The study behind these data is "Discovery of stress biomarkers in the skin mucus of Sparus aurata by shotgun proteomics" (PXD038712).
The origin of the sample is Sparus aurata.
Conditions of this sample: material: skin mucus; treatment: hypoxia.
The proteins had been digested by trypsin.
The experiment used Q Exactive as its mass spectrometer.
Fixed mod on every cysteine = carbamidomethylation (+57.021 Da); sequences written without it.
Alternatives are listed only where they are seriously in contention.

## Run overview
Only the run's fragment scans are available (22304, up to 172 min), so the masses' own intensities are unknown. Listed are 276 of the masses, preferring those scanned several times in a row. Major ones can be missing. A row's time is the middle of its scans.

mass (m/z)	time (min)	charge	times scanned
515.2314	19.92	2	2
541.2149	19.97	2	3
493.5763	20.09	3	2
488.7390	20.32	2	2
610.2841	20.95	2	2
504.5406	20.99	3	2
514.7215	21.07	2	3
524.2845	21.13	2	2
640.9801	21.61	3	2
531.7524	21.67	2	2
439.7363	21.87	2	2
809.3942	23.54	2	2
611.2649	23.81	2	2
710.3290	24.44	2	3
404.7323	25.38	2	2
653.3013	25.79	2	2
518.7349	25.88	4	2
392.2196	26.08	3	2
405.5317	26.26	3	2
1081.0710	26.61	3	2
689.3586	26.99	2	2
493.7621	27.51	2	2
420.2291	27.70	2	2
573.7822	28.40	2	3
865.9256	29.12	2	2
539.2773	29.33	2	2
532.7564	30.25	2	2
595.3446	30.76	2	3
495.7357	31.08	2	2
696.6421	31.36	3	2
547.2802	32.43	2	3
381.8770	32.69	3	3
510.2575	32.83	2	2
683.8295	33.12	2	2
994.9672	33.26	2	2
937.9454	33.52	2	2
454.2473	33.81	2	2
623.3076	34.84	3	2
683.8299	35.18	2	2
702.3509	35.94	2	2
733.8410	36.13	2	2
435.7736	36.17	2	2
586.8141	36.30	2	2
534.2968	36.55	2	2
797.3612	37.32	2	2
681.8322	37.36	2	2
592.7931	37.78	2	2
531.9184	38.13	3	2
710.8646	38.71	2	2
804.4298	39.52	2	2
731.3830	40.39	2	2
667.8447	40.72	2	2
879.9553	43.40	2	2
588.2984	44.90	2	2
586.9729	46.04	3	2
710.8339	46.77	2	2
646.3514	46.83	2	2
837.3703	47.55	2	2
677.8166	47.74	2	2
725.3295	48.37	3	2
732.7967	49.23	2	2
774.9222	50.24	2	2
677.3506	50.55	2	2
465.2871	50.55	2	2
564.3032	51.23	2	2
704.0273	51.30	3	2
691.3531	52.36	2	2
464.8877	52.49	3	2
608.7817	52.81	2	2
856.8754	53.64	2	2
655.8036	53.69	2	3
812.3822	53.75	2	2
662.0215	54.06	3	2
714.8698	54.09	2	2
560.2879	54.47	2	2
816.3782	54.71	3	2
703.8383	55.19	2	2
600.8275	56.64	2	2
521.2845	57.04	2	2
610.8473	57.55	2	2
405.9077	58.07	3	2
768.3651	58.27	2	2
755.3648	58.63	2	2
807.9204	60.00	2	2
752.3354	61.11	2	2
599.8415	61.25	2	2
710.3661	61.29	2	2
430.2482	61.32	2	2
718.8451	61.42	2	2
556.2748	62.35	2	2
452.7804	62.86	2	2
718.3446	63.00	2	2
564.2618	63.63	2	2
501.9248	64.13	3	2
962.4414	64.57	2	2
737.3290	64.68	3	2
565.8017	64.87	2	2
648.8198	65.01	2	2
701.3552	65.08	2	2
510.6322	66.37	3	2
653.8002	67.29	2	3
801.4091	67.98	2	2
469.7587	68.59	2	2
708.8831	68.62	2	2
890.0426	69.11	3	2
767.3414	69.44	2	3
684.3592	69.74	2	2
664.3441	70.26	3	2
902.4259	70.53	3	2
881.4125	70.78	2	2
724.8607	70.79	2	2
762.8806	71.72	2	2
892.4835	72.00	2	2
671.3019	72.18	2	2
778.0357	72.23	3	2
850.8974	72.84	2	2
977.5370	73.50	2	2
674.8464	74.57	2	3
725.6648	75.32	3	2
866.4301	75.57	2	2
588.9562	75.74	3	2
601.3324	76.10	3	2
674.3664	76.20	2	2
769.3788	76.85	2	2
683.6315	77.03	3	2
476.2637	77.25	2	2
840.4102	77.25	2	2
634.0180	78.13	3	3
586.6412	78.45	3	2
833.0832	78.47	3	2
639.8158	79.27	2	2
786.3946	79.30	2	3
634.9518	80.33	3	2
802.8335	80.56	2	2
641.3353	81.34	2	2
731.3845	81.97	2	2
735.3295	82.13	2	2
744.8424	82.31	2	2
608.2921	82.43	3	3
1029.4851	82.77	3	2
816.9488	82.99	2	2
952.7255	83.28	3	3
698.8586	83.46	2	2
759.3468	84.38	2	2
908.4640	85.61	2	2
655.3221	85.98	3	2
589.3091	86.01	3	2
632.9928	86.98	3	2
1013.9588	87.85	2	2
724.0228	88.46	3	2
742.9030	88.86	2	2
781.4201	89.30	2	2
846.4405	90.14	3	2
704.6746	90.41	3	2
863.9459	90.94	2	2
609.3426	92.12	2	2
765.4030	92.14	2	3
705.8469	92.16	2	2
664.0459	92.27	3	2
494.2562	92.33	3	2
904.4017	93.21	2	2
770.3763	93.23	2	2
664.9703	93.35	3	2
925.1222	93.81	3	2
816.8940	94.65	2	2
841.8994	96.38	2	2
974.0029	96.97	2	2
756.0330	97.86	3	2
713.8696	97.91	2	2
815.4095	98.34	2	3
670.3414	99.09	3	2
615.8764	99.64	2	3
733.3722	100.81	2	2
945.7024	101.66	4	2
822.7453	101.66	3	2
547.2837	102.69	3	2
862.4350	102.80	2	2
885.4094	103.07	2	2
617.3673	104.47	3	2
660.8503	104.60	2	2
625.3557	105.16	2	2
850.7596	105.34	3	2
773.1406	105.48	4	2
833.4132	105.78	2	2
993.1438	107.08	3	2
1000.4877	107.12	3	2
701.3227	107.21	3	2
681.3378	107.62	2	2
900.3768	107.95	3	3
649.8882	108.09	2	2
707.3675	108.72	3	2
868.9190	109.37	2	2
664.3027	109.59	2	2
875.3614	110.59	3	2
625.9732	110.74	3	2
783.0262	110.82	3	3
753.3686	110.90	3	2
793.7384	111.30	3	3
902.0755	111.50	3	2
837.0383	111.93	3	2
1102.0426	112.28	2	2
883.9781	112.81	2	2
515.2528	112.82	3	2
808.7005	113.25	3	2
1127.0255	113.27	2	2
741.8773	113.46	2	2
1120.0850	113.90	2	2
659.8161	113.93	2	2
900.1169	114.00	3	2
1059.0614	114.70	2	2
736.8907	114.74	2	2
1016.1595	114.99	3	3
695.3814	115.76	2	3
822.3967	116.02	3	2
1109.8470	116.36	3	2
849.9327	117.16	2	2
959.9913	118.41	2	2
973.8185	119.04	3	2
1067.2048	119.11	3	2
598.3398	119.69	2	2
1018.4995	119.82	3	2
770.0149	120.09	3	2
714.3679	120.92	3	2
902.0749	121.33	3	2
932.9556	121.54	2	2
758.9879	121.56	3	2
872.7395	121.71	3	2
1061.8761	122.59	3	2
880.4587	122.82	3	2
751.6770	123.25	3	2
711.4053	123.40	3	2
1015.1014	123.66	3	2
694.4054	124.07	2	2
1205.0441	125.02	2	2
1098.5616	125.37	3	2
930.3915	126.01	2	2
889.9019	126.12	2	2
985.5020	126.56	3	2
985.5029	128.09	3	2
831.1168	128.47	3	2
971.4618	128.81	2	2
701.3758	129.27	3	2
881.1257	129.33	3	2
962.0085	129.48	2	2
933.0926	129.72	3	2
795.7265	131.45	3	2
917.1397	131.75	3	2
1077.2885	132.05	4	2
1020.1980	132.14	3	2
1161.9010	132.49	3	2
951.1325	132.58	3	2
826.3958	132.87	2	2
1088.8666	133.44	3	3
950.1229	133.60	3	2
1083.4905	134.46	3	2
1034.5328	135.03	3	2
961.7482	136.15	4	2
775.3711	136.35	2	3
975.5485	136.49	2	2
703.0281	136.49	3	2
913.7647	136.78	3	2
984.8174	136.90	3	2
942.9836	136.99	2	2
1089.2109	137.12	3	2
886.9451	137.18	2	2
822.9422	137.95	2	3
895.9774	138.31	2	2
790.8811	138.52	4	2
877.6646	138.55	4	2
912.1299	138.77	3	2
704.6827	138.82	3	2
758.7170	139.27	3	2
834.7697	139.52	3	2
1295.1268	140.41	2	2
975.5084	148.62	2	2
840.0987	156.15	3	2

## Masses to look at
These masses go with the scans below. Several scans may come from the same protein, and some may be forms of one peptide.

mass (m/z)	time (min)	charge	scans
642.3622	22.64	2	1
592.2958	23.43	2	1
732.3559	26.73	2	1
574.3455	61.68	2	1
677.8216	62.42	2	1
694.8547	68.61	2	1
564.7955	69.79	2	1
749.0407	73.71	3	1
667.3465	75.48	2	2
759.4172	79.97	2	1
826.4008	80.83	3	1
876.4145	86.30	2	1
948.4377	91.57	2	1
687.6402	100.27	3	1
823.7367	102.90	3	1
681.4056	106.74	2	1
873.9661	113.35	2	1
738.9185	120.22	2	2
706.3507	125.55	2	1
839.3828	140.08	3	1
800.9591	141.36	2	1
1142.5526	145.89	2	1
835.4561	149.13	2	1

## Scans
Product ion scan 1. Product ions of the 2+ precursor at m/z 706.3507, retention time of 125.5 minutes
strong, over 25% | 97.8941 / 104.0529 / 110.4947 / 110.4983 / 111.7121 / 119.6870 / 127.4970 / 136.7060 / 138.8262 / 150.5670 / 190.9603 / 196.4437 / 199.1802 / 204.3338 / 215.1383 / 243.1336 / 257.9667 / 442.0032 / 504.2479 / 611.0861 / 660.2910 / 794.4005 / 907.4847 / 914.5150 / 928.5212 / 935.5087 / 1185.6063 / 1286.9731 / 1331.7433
Assigned peaks:
794.4005: y7
907.4847: y8
243.1336: b2
215.1383: a2
104.0529: immonium M
Proposed sequence: ELMMLFNSALDK
Confidence in the match: highly likely, 90%
Protein: Calpain 12 (capn12, A0A671VZW4)

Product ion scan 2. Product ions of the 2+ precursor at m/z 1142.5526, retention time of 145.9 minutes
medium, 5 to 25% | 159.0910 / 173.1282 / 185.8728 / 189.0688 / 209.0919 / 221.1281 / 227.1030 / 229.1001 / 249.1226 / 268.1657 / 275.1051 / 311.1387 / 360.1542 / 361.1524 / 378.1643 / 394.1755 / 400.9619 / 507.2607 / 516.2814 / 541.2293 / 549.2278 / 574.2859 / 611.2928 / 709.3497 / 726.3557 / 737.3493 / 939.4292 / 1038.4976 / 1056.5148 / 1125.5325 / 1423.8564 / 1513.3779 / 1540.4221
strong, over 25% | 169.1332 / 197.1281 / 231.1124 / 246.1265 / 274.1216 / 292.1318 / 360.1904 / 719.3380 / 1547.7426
Assigned peaks:
292.1318: y2
1547.7426: y15
249.1226: b2
378.1643: b3
574.2859: b5
737.3493: b6
274.1216: y2-H2O
231.1124: b2-H2O
360.1542: b3-H2O
719.3380: b6-H2O
221.1281: a2
709.3497: a6
268.1657: PGI internal
360.1904: PVY internal
361.1524: SLC internal
159.0910: immonium W
Proposed sequence: FTEPVYPGIGTWNGSSVSLCL
Confidence in the match: highly likely, 90%
Protein: Neoverrucotoxin subunit beta-like (LOC115571480, A0A671Y352)

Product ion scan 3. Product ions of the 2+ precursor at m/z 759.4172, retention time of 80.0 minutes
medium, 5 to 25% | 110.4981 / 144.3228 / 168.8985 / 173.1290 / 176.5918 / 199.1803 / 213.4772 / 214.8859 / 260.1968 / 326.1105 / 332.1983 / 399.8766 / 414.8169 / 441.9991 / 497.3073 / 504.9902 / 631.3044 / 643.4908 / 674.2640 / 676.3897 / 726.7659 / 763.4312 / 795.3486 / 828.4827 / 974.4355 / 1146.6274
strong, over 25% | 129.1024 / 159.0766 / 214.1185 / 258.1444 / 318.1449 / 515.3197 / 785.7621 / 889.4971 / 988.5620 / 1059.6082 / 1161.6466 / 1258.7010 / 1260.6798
Assigned peaks:
260.1968: y2
676.3897: y6
889.4971: y8
988.5620: y9
1059.6082: y10
1146.6274: y11
1260.6798: y12
159.0766: b2
258.1444: b3
129.1024: y1-H2O
Proposed sequence: SAVNSAVNVSDLTLK
Confidence in the match: highly likely, 90%
Protein: Plakophilin 1 (PKP1, A0A671YI06)

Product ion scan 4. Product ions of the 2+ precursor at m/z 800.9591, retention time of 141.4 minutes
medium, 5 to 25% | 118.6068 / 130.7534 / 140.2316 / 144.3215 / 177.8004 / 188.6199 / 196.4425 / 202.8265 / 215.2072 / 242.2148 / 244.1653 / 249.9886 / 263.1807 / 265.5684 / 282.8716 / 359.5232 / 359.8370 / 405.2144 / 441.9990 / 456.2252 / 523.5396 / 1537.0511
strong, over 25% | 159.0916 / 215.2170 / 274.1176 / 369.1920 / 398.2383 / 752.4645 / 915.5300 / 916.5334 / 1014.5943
Assigned peaks:
244.1653: y2
398.2383: y4
752.4645: y7
915.5300: y8
1014.5943: y9
369.1920: b3-H2O
456.2252: b4-H2O
274.1176: SW internal
405.2144: YIQ internal
159.0916: immonium W
916.5334: y8 isotope
Proposed sequence: LSWSLVYIQIPGPK
Confidence in the match: highly likely, 90%
Protein: Neoverrucotoxin subunit beta-like (LOC115571480, A0A671Y352)

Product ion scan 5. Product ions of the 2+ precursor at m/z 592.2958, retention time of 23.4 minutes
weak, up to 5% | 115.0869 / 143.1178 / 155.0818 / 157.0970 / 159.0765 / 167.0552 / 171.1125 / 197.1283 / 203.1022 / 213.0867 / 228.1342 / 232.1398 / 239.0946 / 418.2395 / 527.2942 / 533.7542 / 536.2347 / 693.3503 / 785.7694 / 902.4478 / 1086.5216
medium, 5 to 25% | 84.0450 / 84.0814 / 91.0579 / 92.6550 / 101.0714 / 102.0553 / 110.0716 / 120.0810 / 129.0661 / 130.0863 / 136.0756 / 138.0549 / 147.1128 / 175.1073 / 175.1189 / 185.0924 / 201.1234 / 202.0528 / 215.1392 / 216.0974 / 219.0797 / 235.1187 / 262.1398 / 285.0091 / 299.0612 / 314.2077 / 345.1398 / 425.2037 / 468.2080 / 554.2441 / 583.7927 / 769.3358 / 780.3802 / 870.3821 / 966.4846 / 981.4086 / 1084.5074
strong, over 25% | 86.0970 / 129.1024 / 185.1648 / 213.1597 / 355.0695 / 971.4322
Assigned peaks:
147.1128: y1
262.1398: y2
425.2037: y3
554.2441: y4
769.3358: y6
870.3821: y7
971.4322: y8
1084.5074: y9
213.1597: b2
314.2077: b3
129.1024: y1-H2O
130.0863: y1-NH3
536.2347: y4-H2O
533.7542: y9-H2O++
185.1648: a2
175.1073: TT-CO internal
185.0924: TT-H2O internal
197.1283: LT-H2O internal
203.1022: TT internal
215.1392: LT internal
216.0974: SQ internal
345.1398: SQE internal
84.0450: immonium E-H2O
84.0814: immonium K-NH3
86.0970: immonium L/I
101.0714: immonium Q
102.0553: immonium E
136.0756: immonium Y
Proposed sequence: VLTTSQEYDK
Confidence in the match: almost certain, 99%
Protein: Cyclin-G-associated kinase (GAK, A0A671WF67)

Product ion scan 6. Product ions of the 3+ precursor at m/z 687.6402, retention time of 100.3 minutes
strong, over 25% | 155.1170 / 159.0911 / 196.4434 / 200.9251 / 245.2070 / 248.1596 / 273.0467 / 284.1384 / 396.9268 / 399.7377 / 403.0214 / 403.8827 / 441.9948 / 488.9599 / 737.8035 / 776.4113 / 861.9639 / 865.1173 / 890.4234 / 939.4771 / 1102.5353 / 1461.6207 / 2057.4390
Assigned peaks:
248.1596: y2
776.4113: y7
939.4771: y8
1102.5353: y9
159.0911: immonium W
Proposed sequence: ESTNEDPWYYSNDVLTK
Confidence in the match: highly likely, 90%
Protein: Neoverrucotoxin subunit beta-like (LOC115571480, A0A671Y352)

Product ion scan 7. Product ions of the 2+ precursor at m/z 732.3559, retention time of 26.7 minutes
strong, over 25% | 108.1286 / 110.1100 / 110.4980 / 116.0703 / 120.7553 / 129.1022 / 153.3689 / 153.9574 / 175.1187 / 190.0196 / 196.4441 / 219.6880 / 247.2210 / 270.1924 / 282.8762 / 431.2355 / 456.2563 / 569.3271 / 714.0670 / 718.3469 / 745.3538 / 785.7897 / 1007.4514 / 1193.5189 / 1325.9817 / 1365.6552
Assigned peaks: no assignments
Proposed sequence: unknown

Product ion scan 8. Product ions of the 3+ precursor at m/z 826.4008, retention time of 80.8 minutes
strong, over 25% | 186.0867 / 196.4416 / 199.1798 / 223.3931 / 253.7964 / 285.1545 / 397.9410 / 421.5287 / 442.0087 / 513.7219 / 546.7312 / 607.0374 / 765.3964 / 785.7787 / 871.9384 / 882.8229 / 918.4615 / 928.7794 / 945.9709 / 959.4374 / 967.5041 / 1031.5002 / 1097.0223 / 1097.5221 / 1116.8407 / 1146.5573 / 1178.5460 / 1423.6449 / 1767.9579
Assigned peaks:
871.9384: y17++
1031.5002: y20++
1097.0223: y21++
1146.5573: y22++
186.0867: b2
285.1545: b3
959.4374: b19++
1097.5221: y21++ isotope
Proposed sequence: NAVMGDFVDSQIGADRPGSASVQR
Confidence in the match: about even, 60%
Protein: Ribosomal protein S6 kinase (RPS6KA4, A0A671U4D1), if the peptide is right

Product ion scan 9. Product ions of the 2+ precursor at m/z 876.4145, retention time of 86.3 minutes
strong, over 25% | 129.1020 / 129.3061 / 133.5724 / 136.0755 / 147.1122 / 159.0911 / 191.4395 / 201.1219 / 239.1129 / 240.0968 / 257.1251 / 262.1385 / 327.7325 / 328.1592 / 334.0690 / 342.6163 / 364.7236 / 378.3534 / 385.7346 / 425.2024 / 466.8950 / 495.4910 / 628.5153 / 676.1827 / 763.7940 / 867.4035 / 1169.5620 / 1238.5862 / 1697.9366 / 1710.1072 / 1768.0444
Assigned peaks:
147.1122: y1
262.1385: y2
425.2024: y3
1238.5862: y11
257.1251: b2
328.1592: b3
129.1020: y1-H2O
239.1129: b2-H2O
240.0968: b2-NH3
867.4035: precursor-H2O++
136.0755: immonium Y
159.0911: immonium W
Proposed sequence: QQAWATDDVAQIYDK
Confidence in the match: highly likely, 90%
Protein: CCR4-NOT transcription complex subunit 1 (CNOT1, A0A671VCP4)

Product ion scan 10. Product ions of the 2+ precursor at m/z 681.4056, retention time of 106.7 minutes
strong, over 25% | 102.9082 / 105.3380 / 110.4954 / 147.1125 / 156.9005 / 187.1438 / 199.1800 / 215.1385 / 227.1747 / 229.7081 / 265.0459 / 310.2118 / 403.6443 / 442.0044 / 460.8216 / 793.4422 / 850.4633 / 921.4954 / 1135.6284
Assigned peaks:
147.1125: y1
793.4422: y7
850.4633: y8
921.4954: y9
1135.6284: y11
227.1747: b2
310.2118: b3-H2O
199.1800: a2
187.1438: IT-CO internal
215.1385: IT internal
Proposed sequence: IITLAGPTTSIFK
Confidence in the match: highly likely, 90%
Protein: Poly(rC) binding protein 2 (LOC115584729, A0A671WDK8)

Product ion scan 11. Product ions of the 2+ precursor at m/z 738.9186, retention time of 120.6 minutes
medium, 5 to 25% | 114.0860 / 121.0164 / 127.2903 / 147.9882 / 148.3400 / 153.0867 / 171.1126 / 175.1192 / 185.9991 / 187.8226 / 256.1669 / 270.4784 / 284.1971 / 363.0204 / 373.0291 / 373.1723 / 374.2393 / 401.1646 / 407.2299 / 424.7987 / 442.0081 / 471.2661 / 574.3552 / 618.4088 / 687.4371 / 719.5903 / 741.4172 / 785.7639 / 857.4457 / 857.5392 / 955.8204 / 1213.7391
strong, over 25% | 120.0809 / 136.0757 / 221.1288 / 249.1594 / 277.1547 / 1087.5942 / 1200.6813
Assigned peaks:
374.2393: y3
574.3552: y5
687.4371: y6
857.5392: y8
1087.5942: y10
1200.6813: y11
277.1547: b2
249.1594: a2
171.1126: GL internal
284.1971: GLI internal
401.1646: IDDG internal
136.0757: immonium Y
Proposed sequence: IYIDDGLISLQVK
Confidence in the match: almost certain, 99%
Protein: Pyruvate kinase (PKM, A0A671VT28)

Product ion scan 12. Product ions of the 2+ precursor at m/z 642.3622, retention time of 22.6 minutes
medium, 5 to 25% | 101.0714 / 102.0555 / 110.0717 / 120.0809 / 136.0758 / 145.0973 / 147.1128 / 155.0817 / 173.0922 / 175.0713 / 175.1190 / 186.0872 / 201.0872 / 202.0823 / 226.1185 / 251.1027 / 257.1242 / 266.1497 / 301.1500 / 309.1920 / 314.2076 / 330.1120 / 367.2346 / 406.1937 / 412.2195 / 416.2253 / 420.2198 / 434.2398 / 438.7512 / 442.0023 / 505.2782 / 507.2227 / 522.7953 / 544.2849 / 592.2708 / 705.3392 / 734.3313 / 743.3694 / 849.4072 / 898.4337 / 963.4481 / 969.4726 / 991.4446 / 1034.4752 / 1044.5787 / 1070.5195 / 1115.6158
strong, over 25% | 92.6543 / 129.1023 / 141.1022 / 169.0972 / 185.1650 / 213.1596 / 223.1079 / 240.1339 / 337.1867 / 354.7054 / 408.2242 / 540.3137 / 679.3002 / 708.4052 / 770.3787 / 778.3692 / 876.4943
Assigned peaks:
147.1128: y1
540.3137: y5
708.4052: y7
354.7054: y7++
876.4943: y9
438.7512: y9++
1044.5787: y11
522.7953: y11++
1115.6158: y12
169.0972: b2
240.1339: b3
337.1867: b4
408.2242: b5
505.2782: b6
129.1023: y1-H2O
141.1022: a2
309.1920: a4
266.1497: PAP internal
434.2398: PAPAP internal
101.0714: immonium Q
Proposed sequence: APAPAPAPAPPAQK
Confidence in the match: almost certain, 99%
Protein: SEC24 homolog C, COPII coat complex component (sec24c, A0A671WJJ9)

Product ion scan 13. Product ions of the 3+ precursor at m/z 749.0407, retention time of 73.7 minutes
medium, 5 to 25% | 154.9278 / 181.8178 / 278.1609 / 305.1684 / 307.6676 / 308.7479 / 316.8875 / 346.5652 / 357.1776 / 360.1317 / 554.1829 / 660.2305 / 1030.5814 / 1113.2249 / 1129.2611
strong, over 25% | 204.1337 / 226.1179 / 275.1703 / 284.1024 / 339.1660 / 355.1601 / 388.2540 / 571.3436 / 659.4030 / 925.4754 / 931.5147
Assigned peaks:
204.1337: y2
275.1703: y3
388.2540: y4
659.4030: y7
931.5147: y10
1030.5814: y11
284.1024: b2-NH3
357.1776: PSAT internal
Proposed sequence: WNPSATPSSTGEVGSQTGIIAGK
Confidence in the match: highly likely, 90%
Protein: Glycogen debranching enzyme (AGL, A0A671UFB2)

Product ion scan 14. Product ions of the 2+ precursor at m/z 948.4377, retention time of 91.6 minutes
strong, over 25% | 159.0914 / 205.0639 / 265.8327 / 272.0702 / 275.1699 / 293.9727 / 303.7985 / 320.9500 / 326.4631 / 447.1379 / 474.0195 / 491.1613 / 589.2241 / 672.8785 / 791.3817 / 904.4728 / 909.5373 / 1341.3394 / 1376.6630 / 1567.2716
Assigned peaks:
275.1699: y2
791.3817: y6
904.4728: y7
1376.6630: y11
205.0639: b2
159.0914: immonium W
Proposed sequence: M(+15.99)GTDVTDQQLGCLWQK
Confidence in the match: highly likely, 90%
Protein: WD repeat domain 1 (WDR1, A0A671UFW9)

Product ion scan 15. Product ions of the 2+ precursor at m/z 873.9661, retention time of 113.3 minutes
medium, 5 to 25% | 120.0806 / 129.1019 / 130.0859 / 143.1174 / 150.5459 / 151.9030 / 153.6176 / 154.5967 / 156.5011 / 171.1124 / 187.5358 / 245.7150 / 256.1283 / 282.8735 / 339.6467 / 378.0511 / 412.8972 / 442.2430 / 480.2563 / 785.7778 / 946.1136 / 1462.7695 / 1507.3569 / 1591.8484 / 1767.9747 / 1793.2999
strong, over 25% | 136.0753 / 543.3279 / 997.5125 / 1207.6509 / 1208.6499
Assigned peaks:
543.3279: y4
997.5125: y8
1207.6509: y10
1462.7695: y13
171.1124: b2
129.1019: y1-H2O
130.0859: y1-NH3
143.1174: a2
256.1283: PGT internal
1208.6499: y10 isotope
Proposed sequence: AVNPGTPLPPMEPWLK
Confidence in the match: highly likely, 90%
Protein: X-ray repair cross-complementing protein 5 (XRCC5, A0A671Z2U8)

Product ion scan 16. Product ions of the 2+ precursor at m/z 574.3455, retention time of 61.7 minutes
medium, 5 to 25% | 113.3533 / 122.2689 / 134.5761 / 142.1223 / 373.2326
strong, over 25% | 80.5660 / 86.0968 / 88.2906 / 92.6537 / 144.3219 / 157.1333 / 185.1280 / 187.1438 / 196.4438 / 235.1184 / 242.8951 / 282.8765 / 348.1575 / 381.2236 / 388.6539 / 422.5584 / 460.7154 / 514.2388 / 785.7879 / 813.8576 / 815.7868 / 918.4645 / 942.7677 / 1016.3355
Assigned peaks:
381.2236: y3
185.1280: b2
157.1333: a2
86.0968: immonium L/I
Proposed sequence: AIADLAVIPHK
Confidence in the match: about even, 60%
Protein: Si:ch211-210b2.2 (LOC115569421, A0A671TIB5), if the peptide is right

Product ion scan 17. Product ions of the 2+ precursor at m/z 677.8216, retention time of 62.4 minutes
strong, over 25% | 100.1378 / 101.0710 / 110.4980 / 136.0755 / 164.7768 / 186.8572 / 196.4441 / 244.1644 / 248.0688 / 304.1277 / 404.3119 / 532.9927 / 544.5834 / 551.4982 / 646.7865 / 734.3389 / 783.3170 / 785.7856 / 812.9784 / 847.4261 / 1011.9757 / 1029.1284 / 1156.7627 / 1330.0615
Assigned peaks:
734.3389: y8
847.4261: y9
248.0688: b2
Proposed sequence: SCFILGASGETGR
Confidence in the match: highly likely, 90%
Protein: Protein HTATIP2 (HTATIP2, A0A671VLP6)

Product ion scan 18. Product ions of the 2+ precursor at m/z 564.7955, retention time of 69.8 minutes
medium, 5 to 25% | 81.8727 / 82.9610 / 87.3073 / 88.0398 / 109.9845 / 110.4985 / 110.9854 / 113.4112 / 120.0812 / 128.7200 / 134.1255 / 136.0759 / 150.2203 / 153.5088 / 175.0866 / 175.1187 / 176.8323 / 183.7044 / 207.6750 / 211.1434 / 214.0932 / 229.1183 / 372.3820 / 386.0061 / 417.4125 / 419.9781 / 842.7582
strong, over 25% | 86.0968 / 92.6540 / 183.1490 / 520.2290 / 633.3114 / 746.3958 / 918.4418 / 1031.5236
Assigned peaks:
175.1187: y1
520.2290: y4
633.3114: y5
746.3958: y6
918.4418: y8
1031.5236: y9
211.1434: b2
183.1490: a2
229.1183: DL internal
86.0968: immonium L/I
88.0398: immonium D
Proposed sequence: PLGDLINACR
Confidence in the match: almost certain, 99%
Protein: Mixed lineage kinase domain like pseudokinase (MLKL, A0A671U353)

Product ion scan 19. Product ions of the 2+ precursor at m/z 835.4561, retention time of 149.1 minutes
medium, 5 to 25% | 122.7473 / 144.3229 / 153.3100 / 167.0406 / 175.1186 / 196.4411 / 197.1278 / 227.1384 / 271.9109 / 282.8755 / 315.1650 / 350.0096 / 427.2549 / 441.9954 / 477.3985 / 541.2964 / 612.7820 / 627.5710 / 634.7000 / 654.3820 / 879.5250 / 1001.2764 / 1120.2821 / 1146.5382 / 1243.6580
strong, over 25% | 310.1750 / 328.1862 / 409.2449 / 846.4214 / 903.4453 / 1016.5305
Assigned peaks:
175.1186: y1
846.4214: y7
903.4453: y8
1016.5305: y9
1243.6580: y11
227.1384: b2
328.1862: b3
427.2549: b4
541.2964: b5
654.3820: b6
310.1750: b3-H2O
409.2449: b4-H2O
315.1650: TVN internal
Proposed sequence: (+42.01)-ALTVNLIGPSPWGFR
Confidence in the match: almost certain, 99%
Protein: PDZ and LIM domain protein 2 (PDLIM2, A0A671U7W3)

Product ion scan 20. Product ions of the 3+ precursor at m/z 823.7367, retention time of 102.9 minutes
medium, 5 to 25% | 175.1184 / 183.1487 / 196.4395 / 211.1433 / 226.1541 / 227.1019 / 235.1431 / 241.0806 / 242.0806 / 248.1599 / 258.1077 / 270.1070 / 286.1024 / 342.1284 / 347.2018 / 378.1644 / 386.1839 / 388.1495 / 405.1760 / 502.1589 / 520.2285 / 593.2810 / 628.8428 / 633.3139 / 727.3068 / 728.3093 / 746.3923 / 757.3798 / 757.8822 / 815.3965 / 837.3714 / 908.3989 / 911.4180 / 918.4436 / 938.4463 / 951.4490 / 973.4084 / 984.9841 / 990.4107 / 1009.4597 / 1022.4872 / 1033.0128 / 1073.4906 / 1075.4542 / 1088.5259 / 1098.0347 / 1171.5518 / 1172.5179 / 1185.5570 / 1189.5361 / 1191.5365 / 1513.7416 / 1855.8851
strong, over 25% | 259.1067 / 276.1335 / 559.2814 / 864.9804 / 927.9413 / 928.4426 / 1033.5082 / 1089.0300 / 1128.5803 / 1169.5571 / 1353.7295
Compared with scan 18, this peptide measures about 1340.61 Da heavier. Shared peaks include that scan's y1, y4, y5, y6 and y8.
Assigned peaks:
175.1184: y1
520.2285: y4
633.3139: y5
746.3923: y6
918.4436: y8
1128.5803: y10
628.8428: y11++
1353.7295: y12
1513.7416: y13
757.3798: y13++
927.9413: y16++
1033.0128: y18++
276.1335: b2
405.1760: b3
1088.5259: y19-H2O++
1089.0300: y19-NH3++
259.1067: b2-NH3
388.1495: b3-NH3
183.1487: PL-CO internal
211.1433: PL internal
226.1541: PK internal
227.1019: EP internal
258.1077: QE internal
342.1284: PED internal
386.1839: CPK internal
502.1589: PEDC internal
727.3068: PEDCPK internal
757.8822: y13++ isotope
928.4426: y16++ isotope
Proposed sequence: FQEPLPEDCPKPLGDLINACR
Confidence in the match: almost certain, 99%
Protein: Mixed lineage kinase domain like pseudokinase (MLKL, A0A671U353)

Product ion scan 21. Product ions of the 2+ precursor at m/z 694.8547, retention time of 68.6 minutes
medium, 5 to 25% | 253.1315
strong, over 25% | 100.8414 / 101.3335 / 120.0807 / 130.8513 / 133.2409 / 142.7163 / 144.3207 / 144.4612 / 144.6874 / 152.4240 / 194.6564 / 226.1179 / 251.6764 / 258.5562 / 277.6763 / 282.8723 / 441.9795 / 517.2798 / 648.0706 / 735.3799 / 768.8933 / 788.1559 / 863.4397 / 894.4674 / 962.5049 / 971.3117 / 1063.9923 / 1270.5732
Assigned peaks:
517.2798: y4
735.3799: y6
863.4397: y8
962.5049: y9
120.0807: immonium F
Proposed sequence: SNPQVGAAFPCIK
Confidence in the match: highly likely, 90%
Protein: X-ray repair cross-complementing protein 5 (XRCC5, A0A671Z2U8)

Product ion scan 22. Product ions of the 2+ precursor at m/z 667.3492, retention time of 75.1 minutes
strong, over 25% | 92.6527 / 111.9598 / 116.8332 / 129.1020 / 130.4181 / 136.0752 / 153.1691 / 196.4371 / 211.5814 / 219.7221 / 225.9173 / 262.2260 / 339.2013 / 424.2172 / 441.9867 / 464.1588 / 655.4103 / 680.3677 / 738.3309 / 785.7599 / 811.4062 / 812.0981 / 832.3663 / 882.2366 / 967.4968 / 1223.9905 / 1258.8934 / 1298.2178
Assigned peaks:
680.3677: y6
811.4062: y7
967.4968: y9
424.2172: b5
129.1020: y1-H2O
Proposed sequence: (-17.03)-QGVVGVMPDHALK
Confidence in the match: highly likely, 90%
Protein: Si:ch211-210b2.2 (LOC115569421, A0A671TIB5)

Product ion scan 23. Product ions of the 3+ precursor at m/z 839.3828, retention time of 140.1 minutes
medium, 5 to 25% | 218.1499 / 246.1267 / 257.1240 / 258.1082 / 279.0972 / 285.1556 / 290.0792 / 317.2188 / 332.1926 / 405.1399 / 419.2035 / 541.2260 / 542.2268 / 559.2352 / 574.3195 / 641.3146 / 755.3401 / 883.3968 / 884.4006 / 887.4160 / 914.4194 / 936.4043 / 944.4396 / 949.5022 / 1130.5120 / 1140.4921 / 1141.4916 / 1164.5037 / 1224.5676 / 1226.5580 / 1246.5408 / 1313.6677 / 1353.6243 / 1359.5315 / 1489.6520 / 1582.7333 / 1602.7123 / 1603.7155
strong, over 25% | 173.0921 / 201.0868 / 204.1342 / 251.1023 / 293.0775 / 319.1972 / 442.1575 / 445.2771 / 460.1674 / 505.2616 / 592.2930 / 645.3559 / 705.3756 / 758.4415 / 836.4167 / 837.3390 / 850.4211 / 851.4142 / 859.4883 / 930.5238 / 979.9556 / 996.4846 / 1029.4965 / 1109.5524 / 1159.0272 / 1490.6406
Assigned peaks:
218.1499: y2
319.1972: y3
505.2616: y5
592.2930: y6
705.3756: y7
836.4167: y8
949.5022: y9
1246.5408: y11
1602.7123: y15
201.0868: b2
258.1082: b3
460.1674: b5
559.2352: b6
914.4194: b10
442.1575: b5-H2O
541.2260: b6-H2O
173.0921: a2
257.1240: ANA internal
285.1556: VAN internal
1603.7155: y15 isotope
Proposed sequence: AEGSDVANAVLDGADCIMLSGETAK, carrying a sodium ion in place of a proton (+21.982 Da) at an undetermined site
Confidence in the match: highly likely, 90%
Protein: Pyruvate kinase (PKM, A0A671VT28)

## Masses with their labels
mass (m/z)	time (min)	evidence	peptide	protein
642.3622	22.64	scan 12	APAPAPAPAPPAQK	sec24c
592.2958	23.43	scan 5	VLTTSQEYDK	GAK
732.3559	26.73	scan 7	not assigned	-
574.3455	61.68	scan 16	AIADLAVIPHK (uncertain)	Si:ch211-210b2.2 (A0A671TIB5), if the peptide is right
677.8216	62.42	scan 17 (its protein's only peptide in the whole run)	SCFILGASGETGR	HTATIP2 (rests on one peptide)
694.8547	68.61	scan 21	SNPQVGAAFPCIK	XRCC5
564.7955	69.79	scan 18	PLGDLINACR	MLKL
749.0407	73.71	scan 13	WNPSATPSSTGEVGSQTGIIAGK	AGL
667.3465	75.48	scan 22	(-17.03)-QGVVGVMPDHALK	Si:ch211-210b2.2 (A0A671TIB5)
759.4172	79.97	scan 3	SAVNSAVNVSDLTLK	PKP1
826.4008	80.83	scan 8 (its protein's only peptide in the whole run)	NAVMGDFVDSQIGADRPGSASVQR (uncertain)	RPS6KA4, if the peptide is right (rests on one peptide)
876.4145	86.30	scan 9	QQAWATDDVAQIYDK	CNOT1
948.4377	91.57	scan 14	M(+15.99)GTDVTDQQLGCLWQK	WDR1
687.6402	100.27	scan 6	ESTNEDPWYYSNDVLTK	Neoverrucotoxin subunit beta-like (A0A671Y352)
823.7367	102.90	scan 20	FQEPLPEDCPKPLGDLINACR	MLKL
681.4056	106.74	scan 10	IITLAGPTTSIFK	Poly(rC) binding protein 2 (A0A671WDK8)
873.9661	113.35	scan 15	AVNPGTPLPPMEPWLK	XRCC5
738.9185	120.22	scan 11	IYIDDGLISLQVK	PKM
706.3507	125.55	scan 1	ELMMLFNSALDK	capn12
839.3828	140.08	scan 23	AEGSDVANAVLDGADCIMLSGETAK, carrying a sodium ion in place of a proton (+21.982 Da) at an undetermined site	PKM
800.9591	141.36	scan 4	LSWSLVYIQIPGPK	Neoverrucotoxin subunit beta-like (A0A671Y352)
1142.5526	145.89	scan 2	FTEPVYPGIGTWNGSSVSLCL	Neoverrucotoxin subunit beta-like (A0A671Y352)
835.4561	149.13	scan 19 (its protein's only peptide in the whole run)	(+42.01)-ALTVNLIGPSPWGFR	PDLIM2 (rests on one peptide)

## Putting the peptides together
- Scans 2, 4 and 6: 3 peptides of Neoverrucotoxin subunit beta-like (LOC115571480, A0A671Y352). These scans cover residues 437-453, 615-628 and 681-701 of its 701 residues.
- Scans 11 and 23: 2 peptides of Pyruvate kinase (PKM, A0A671VT28). These scans cover residues 196-208 and 365-389 of its 553 residues.
- Scans 15 and 21: 2 peptides of X-ray repair cross-complementing protein 5 (XRCC5, A0A671Z2U8). These scans cover residues 395-407 and 491-506 of its 725 residues.
- Scans 18 and 20: 2 peptides of Mixed lineage kinase domain like pseudokinase (MLKL, A0A671U353). These scans cover residues 423-443 of its 469 residues.